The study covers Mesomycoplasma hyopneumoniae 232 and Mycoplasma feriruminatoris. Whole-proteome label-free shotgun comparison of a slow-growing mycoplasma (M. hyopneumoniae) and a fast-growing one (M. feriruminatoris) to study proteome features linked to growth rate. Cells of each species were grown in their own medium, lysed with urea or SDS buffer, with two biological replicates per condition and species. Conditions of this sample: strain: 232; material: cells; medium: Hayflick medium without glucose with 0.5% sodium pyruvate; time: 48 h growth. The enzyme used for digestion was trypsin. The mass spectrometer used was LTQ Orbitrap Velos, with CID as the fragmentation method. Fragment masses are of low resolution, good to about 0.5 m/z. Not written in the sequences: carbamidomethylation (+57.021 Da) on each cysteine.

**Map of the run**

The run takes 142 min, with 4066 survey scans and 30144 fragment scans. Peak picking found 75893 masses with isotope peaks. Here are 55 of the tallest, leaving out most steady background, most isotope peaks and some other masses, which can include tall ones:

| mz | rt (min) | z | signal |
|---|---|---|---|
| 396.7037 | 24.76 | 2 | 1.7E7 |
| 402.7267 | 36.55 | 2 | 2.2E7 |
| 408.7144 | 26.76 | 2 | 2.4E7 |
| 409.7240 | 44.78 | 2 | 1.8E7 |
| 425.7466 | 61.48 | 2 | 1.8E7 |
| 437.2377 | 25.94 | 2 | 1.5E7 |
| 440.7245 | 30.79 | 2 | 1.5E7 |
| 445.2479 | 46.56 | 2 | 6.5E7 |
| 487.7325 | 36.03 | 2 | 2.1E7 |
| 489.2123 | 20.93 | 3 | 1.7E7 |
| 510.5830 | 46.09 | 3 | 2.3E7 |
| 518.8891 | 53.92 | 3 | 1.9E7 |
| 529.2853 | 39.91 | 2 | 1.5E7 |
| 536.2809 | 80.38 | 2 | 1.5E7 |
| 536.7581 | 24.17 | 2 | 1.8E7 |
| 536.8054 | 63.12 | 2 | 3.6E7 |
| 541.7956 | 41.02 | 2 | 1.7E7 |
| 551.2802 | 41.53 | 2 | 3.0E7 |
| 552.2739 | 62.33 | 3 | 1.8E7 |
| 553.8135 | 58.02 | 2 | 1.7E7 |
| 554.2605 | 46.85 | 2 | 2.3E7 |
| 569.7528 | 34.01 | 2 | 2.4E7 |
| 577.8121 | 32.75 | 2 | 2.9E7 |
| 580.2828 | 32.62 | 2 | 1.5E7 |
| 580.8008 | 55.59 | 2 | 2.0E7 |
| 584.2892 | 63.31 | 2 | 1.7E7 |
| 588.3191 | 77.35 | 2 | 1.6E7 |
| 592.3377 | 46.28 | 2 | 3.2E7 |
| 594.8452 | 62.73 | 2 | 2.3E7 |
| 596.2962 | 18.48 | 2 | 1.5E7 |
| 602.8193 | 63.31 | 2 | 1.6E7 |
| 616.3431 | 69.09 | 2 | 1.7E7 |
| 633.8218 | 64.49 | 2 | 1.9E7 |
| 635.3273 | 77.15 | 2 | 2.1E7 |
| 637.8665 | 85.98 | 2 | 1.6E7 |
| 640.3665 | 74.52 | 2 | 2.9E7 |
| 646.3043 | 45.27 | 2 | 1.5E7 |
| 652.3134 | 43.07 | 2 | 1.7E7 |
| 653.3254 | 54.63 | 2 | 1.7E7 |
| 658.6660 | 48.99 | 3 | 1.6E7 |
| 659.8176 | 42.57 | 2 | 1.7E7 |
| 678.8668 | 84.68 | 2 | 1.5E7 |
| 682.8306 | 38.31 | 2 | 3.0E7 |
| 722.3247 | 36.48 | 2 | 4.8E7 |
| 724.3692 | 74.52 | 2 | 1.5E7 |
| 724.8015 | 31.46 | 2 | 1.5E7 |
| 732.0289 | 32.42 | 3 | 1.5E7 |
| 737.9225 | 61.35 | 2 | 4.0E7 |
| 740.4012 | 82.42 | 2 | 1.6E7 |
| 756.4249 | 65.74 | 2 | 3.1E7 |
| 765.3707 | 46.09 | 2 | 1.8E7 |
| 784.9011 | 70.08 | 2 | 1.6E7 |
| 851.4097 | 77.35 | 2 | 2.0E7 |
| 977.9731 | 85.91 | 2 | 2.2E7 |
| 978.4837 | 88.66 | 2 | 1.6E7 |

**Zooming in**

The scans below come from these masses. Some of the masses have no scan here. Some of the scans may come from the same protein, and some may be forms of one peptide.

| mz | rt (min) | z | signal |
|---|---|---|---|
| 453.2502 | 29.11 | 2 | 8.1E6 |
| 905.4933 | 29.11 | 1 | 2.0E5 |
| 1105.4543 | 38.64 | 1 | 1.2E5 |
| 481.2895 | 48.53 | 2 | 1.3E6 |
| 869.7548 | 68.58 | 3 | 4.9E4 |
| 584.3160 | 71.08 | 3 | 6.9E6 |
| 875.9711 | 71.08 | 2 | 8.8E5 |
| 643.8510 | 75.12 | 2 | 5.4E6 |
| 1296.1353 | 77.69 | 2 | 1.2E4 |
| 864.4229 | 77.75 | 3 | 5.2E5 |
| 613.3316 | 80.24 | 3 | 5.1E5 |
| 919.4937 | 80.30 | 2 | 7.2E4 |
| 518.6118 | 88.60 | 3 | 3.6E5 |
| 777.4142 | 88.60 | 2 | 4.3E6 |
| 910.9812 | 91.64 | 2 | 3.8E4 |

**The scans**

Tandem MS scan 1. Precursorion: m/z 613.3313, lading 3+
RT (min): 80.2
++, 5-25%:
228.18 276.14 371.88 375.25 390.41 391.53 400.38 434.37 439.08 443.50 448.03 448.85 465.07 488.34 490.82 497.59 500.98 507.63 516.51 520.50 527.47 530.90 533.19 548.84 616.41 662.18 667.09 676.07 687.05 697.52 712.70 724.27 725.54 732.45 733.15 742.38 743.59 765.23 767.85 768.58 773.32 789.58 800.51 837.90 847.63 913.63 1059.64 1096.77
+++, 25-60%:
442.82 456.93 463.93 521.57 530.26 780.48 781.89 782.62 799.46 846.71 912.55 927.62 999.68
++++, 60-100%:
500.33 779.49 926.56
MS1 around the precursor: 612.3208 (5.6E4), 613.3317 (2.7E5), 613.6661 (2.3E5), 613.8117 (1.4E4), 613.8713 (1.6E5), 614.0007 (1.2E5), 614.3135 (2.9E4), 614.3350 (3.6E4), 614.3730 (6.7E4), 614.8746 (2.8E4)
Top candidate: QRIESQGLFYQLVEK [99%]
Protein: transketolase (tktA, Q600M4, Mesomycoplasma hyopneumoniae)
Fragment ions:
y2 276.14
b6++ 371.88
y3 375.25
y6++ 390.41
b7++ 400.38
b8-H2O++ 448.03
b8++ 456.93
y7++ 463.93
y4 488.34
y8++ 520.50
b9-H2O++ 521.57
b4 527.47
b9++ 530.26
y9++ 548.84
y5 616.41
b11-H2O++ 667.09
b11++ 676.07
b12++ 732.45
b6 742.38
y13-H2O++ 768.58
y6 779.49
y6 iso1 780.48
b13++ 781.89
b7 799.46
b7 iso1 800.51
b14++ 846.71
b8 912.55
b8 iso1 913.63
y7 926.56
y7 iso1 927.62
b9 1059.64
y9 1096.77

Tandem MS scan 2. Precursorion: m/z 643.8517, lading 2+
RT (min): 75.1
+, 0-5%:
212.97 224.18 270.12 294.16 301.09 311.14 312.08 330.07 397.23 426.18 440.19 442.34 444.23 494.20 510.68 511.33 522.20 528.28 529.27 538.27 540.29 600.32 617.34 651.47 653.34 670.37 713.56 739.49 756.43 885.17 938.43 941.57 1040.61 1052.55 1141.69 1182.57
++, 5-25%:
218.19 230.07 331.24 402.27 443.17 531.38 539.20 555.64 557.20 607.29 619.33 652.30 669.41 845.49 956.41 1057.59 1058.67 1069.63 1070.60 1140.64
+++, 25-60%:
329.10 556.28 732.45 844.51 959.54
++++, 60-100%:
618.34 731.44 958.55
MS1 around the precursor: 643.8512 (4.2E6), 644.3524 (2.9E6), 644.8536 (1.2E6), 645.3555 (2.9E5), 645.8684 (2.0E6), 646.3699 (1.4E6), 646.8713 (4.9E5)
Top candidate: NDVNLISEAIAK [99%]
Protein: transketolase (tktA, Q600M4, Mesomycoplasma hyopneumoniae)
Fragment ions:
b2-NH3 212.97
y2 218.19
b2 230.07
a3 301.09
b3-H2O 311.14
b3 329.10
y3 331.24
y4 402.27
b4-NH3 426.18
b4 443.17
b4 iso1 444.23
a5 528.28
y5 531.38
b5-H2O 538.27
b5-NH3 539.20
b5-NH3 iso1 540.29
b5 556.28
b5 iso1 557.20
y6-H2O 600.32
y6 618.34
y6 iso1 619.33
b6-NH3 652.30
b6-NH3 iso1 653.34
b6 669.41
b6 iso1 670.37
y7 731.44
y7 iso1 732.45
b7 756.43
y8 844.51
y8 iso1 845.49
b9-H2O 938.43
y9-NH3 941.57
b9 956.41
y9 958.55
y9 iso1 959.54
y10-NH3 1040.61
b10-NH3 1052.55
y10 1057.59
y10 iso1 1058.67
b10 1069.63
b10 iso1 1070.60
b11 1140.64
b11 iso1 1141.69

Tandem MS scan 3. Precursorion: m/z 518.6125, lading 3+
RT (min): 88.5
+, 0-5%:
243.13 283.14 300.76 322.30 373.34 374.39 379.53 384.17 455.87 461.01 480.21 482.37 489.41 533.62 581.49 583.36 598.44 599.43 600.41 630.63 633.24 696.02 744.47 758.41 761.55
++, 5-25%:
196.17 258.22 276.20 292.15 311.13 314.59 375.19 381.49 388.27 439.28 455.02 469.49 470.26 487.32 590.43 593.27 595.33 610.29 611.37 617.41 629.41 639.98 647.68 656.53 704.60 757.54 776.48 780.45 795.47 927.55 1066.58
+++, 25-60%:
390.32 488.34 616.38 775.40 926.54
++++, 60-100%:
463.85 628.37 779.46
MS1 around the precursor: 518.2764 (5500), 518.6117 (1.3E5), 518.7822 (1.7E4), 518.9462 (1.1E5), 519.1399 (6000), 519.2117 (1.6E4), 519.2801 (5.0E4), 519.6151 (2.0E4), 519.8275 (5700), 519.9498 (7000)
Compared with scan 1, the neutral mass is about 284.16 Da lighter. The peaks in common include scan 1's y2, y3, y4, y5, y6, y6++, y7 and y7++. Shifted by that mass, divided by the ion's charge: that scan's b4 to 243.13 (b2 here), b8 to 628.37 (b6 here), b9 to 775.40 (b7 here), b9++ to 388.27 (b7++ here), b12++ to 590.43 (b10++ here).
Top candidate: IESQGLFYQLVEK [99%]
Protein: transketolase (tktA, Q600M4, Mesomycoplasma hyopneumoniae)
Fragment ions:
b2 243.13
y2 276.20
y3 375.19
b7++ 388.27
y6++ 390.32
y7-H2O++ 455.02
y7++ 463.85
a5 487.32
y4 488.34
y4 iso1 489.41
b10++ 590.43
y5-H2O 598.44
b6-H2O 610.29
y5 616.38
y5 iso1 617.41
b6 628.37
b6 iso1 629.41
b11++ 639.98
y11++ 656.53
b12++ 704.60
b7 775.40
b7 iso1 776.48
y6 779.46
y6 iso1 780.45
y7 926.54
y7 iso1 927.55
b9 1066.58

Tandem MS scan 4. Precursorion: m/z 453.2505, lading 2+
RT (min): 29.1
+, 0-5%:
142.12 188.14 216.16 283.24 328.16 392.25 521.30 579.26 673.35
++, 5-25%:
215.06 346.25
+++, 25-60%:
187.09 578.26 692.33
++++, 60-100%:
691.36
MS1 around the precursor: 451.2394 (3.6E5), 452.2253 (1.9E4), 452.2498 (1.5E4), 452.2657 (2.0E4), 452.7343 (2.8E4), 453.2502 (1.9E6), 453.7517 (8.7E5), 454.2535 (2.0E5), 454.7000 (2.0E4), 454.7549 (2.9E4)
Top candidate: TIIGEGTSK [99%]
Protein: transketolase (tktA, Q600M4, Mesomycoplasma hyopneumoniae)
Fragment ions:
a2 187.09
b2 215.06
b3 328.16
y7++ 346.25
y4 392.25
y5 521.30
y6 578.26
y6 iso1 579.26
y7-H2O 673.35
y7 691.36
y7 iso1 692.33

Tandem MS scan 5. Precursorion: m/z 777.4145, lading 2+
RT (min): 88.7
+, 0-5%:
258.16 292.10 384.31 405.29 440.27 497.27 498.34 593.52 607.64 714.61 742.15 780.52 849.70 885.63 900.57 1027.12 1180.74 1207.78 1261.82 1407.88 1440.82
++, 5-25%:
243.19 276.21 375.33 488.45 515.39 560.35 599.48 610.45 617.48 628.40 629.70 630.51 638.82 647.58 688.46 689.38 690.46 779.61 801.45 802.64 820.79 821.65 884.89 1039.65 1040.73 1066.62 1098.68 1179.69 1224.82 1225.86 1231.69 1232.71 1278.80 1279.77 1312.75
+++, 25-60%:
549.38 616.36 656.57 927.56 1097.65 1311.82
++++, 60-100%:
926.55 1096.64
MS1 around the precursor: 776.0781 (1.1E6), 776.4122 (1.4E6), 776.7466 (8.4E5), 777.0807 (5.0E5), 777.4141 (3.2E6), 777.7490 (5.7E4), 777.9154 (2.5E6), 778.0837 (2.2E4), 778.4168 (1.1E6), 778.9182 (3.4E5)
Same neutral mass as scan 3, in a different charge state and at about the same time. Shared peaks include scan 3's b9, y2, y3, y4, y5, y6, y7 and y11++.
Top candidate: IESQGLFYQLVEK [99%]
Protein: transketolase (tktA, Q600M4, Mesomycoplasma hyopneumoniae)
Fragment ions:
b2 243.19
y2-H2O 258.16
y2 276.21
y3 375.33
b4-H2O 440.27
y4 488.45
b5-H2O 497.27
b5-NH3 498.34
b5 515.39
y5-NH3 599.48
b6-H2O 610.45
y5 616.36
y5 iso1 617.48
b6 628.40
y11-H2O++ 647.58
y11++ 656.57
y6 779.61
y6 iso1 780.52
y7 926.55
y7 iso1 927.56
y8 1039.65
y8 iso1 1040.73
b9 1066.62
y9 1096.64
y9 iso1 1097.65
b10 1179.69
b10 iso1 1180.74
y10-NH3 1207.78
y10 1224.82
y10 iso1 1225.86
b11-NH3 1261.82
b11 1278.80
y11 1311.82
y11 iso1 1312.75
b12 1407.88
y12 1440.82

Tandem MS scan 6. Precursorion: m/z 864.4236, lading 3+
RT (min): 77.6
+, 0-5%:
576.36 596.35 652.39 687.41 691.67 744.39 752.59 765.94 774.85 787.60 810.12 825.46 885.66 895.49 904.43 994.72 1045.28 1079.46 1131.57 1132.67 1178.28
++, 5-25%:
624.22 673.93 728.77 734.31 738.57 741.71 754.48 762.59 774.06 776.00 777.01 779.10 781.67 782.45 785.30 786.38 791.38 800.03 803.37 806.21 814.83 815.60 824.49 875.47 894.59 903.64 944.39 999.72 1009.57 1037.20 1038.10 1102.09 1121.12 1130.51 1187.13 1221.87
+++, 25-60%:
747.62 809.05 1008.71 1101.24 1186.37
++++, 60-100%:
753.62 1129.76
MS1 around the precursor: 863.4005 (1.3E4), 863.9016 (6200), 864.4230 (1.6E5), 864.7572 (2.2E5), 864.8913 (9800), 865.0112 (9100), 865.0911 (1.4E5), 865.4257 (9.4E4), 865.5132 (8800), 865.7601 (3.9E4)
Top candidate: TPGHPEYGHTLGVEATTGPLGQGIAM [99%]
Protein: transketolase (tktA, Q600M4, Mesomycoplasma hyopneumoniae)
Fragment ions:
y6 576.36
b13++ 673.93
b14++ 738.57
b23+++ 753.62
b15++ 774.06
b24+++ 791.38
b16-H2O++ 815.60
b16++ 824.49
b18-H2O++ 894.59
b18++ 903.64
y10 944.39
b20++ 1008.71
b21++ 1037.20
b22++ 1101.24
b23++ 1129.76
b24++ 1186.37
b25++ 1221.87

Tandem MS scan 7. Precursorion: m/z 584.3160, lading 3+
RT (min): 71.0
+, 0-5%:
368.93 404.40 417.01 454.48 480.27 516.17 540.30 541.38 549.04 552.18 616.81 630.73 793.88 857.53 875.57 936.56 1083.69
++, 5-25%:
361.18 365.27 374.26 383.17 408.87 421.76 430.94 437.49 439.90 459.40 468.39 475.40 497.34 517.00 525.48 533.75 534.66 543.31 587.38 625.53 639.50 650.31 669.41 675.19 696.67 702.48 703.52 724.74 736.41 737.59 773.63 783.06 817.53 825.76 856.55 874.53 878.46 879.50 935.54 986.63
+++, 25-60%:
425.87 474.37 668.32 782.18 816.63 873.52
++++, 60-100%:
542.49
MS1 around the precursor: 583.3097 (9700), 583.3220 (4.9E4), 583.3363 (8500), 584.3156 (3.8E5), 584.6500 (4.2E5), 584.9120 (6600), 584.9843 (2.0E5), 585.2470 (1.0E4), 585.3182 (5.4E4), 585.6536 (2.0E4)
Top candidate: TSDVHGAPLGNDILTLK [99%]
Protein: transketolase (tktA, Q600M4, Mesomycoplasma hyopneumoniae)
Fragment ions:
y3 361.18
b8-H2O++ 374.26
b8++ 383.17
y7++ 408.87
b9-H2O++ 430.94
y8++ 437.49
b9++ 439.90
b10-H2O++ 459.40
b10++ 468.39
y4 474.37
y4 iso1 475.40
b11++ 525.48
b5 540.30
y10++ 542.49
y5 587.38
b13++ 639.50
b7-H2O 650.31
b7 668.32
b7 iso1 669.41
y6 702.48
y6 iso1 703.52
y15++ 782.18
y7 or y16-H2O++ 816.63
y16++ 825.76
y8 873.52
y8 iso1 874.53
b9 878.46
b9 iso1 879.50
b10 935.54
b10 iso1 936.56
y9 986.63
y10 1083.69

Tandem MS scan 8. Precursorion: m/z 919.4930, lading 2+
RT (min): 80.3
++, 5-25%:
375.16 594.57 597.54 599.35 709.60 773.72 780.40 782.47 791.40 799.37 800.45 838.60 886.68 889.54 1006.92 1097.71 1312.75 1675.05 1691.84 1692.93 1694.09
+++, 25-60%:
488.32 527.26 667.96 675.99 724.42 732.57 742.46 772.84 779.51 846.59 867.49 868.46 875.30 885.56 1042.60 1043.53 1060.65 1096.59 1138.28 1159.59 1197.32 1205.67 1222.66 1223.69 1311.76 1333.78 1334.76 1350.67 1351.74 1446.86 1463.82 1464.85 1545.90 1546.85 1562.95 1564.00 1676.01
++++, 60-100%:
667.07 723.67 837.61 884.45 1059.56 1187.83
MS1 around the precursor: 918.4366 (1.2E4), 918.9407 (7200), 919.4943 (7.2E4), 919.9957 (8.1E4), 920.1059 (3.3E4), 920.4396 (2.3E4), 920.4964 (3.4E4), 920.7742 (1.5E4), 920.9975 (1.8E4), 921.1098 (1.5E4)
The same neutral mass as scan 1, at another charge and at about the same time. The peaks in common include scan 1's b7, b9, b11++, b12++, y3, y4, y6 and y9.
Top candidate: QRIESQGLFYQLVEK [99%]
Protein: transketolase (tktA, Q600M4, Mesomycoplasma hyopneumoniae)
Fragment ions:
y3 375.16
y4 488.32
b4 527.26
y5-NH3 599.35
b11++ 675.99
b12++ 732.57
b6 742.46
y6 779.51
y6 iso1 780.40
b7 799.37
b14++ or y14-H2O++ 846.59
b9-NH3 1042.60
b9-NH3 iso1 1043.53
b9 1059.56
b9 iso1 1060.65
y9 1096.59
y9 iso1 1097.71
b10-NH3 1205.67
b10 1222.66
b10 iso1 1223.69
y11 1311.76
y11 iso1 1312.75
b11 1350.67
b11 iso1 1351.74
b12-NH3 1446.86
b12 1463.82
b12 iso1 1464.85
b13 1562.95
b13 iso1 1564.00
b14 1691.84

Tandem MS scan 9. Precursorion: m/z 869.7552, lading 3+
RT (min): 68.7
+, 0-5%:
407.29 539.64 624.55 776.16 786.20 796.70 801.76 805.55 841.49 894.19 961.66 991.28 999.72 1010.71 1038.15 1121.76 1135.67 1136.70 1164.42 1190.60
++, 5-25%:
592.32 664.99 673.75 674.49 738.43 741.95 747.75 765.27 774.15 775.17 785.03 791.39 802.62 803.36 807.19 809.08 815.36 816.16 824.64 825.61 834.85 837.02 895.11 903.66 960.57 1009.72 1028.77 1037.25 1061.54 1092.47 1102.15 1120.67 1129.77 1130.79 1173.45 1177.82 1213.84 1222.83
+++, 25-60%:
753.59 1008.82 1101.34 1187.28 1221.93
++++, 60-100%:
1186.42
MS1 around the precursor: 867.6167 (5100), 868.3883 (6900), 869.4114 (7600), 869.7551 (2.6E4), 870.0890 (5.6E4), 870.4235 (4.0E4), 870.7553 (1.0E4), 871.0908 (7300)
Relative to scan 6, this peptide measures about 15.99 Da heavier. Recurring here: that scan's b18++, b20++, b21++, b22++, b23++, b23+++, b24++ and b25++. Shifted by that mass: that scan's y6 to 592.32, y10 to 960.57.
Top candidate: TPGHPEYGHTLGVEATTGPLGQGIAM[+15.9949] [99%]
Protein: transketolase (tktA, Q600M4, Mesomycoplasma hyopneumoniae)
Fragment ions:
y4 407.29
y6 592.32
b13++ 673.75
b14++ 738.43
b23+++ 753.59
b15++ 774.15
y23+++ 785.03
y8 802.62
b16++ 824.64
y9-H2O 841.49
b18++ 903.66
y10 960.57
y10 iso1 961.66
b20++ 1008.82
b21++ 1037.25
y11 1061.54
b22++ 1101.34
b23++ 1129.77
b24++ 1186.42
b11 1190.60
b25++ 1221.93

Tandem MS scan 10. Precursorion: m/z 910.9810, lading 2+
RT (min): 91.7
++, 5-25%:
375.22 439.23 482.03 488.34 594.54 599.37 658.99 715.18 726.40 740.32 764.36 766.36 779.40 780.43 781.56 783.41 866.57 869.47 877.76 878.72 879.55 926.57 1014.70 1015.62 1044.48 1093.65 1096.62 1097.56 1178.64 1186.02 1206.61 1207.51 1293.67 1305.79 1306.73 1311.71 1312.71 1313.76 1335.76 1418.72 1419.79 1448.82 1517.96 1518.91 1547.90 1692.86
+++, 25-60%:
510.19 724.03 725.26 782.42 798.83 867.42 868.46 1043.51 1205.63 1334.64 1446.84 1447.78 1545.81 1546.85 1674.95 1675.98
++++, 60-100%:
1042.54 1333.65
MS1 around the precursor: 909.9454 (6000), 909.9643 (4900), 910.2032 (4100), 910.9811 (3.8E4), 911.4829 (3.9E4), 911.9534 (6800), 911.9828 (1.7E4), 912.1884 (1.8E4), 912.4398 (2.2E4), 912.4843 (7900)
Against scan 8, this peptide measures about 17.02 Da lighter. Recurring here: that scan's y3, y4, y6, y9 and y11. Shifted by that mass: scan 8's b4 to 510.19, b7 to 782.42, b9 to 1042.54, b10 to 1205.63, b11 to 1333.65.
Top candidate: [-17.0265]-QRIESQGLFYQLVEK [99%]
Protein: transketolase (tktA, Q600M4, Mesomycoplasma hyopneumoniae)
Fragment ions:
y3 375.22
b8-H2O++ 439.23
y4 488.34
b4 510.19
y5-NH3 599.37
b12++ 724.03
b7-H2O 764.36
y6 779.40
y6 iso1 780.43
b7 782.42
b7 iso1 783.41
y7 926.57
b9 1042.54
b9 iso1 1043.51
y9 1096.62
y9 iso1 1097.56
b10 1205.63
b10 iso1 1206.61
y11-H2O 1293.67
a11 1305.79
y11 1311.71
y11 iso1 1312.71
b11 1333.65
b11 iso1 1334.64
a12 1418.72
b12 1446.84
b12 iso1 1447.78
b13 1545.81
b13 iso1 1546.85
b14 1674.95
b14 iso1 1675.98
y14-NH3 1692.86

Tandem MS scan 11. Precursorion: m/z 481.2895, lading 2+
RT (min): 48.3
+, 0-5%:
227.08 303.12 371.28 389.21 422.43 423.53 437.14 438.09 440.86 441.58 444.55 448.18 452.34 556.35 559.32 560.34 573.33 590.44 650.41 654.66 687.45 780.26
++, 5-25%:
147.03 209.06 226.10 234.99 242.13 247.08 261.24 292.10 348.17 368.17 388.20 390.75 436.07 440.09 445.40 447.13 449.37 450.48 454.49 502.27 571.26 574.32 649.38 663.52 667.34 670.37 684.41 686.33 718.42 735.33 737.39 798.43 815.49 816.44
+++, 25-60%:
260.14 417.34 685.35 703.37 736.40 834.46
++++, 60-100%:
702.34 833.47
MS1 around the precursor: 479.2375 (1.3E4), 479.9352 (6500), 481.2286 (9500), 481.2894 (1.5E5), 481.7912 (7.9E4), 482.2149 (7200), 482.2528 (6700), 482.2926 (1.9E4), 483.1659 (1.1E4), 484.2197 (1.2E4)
Top candidate: KPSFIEIK [99%]
Protein: transketolase (tktA, Q600M4, Mesomycoplasma hyopneumoniae)
Fragment ions:
y1 147.03
b2-NH3 209.06
b2 226.10
y2-H2O 242.13
y2 260.14
y3-H2O 371.28
y3 389.21
y7++ 417.34
y4 502.27
b5-NH3 556.35
b5 573.33
y5 649.38
y5 iso1 650.41
b6-H2O 684.41
b6-NH3 685.35
b6-NH3 iso1 686.33
b6 702.34
b6 iso1 703.37
y6-H2O 718.42
y6 736.40
y6 iso1 737.39
b7-NH3 798.43
b7 815.49
y7 833.47
y7 iso1 834.46

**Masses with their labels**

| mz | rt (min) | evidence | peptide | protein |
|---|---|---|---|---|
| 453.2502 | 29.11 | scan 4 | TIIGEGTSK | tktA |
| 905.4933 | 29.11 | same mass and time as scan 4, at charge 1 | TIIGEGTSK | tktA |
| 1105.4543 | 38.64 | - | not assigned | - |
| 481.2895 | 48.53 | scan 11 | KPSFIEIK | tktA |
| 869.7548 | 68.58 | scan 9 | TPGHPEYGHTLGVEATTGPLGQGIAM[+15.9949] | tktA |
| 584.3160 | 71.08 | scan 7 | TSDVHGAPLGNDILTLK | tktA |
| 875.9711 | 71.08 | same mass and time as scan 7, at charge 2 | TSDVHGAPLGNDILTLK | tktA |
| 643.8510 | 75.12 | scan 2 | NDVNLISEAIAK | tktA |
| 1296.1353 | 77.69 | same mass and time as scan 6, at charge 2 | TPGHPEYGHTLGVEATTGPLGQGIAM | tktA |
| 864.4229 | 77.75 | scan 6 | TPGHPEYGHTLGVEATTGPLGQGIAM | tktA |
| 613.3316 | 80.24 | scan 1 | QRIESQGLFYQLVEK | tktA |
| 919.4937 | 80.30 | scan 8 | QRIESQGLFYQLVEK | tktA |
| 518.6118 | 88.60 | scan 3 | IESQGLFYQLVEK | tktA |
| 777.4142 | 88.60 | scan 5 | IESQGLFYQLVEK | tktA |
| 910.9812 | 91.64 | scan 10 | [-17.0265]-QRIESQGLFYQLVEK | tktA |

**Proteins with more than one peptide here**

- Scans 1, 2, 3, 4, 5, 6, 7, 8, 9, 10 and 11: 7 peptides of transketolase (tktA, Q600M4, Mesomycoplasma hyopneumoniae). These scans cover residues 99-124, 200-226, 232-248 and 251-267 of its 615 residues.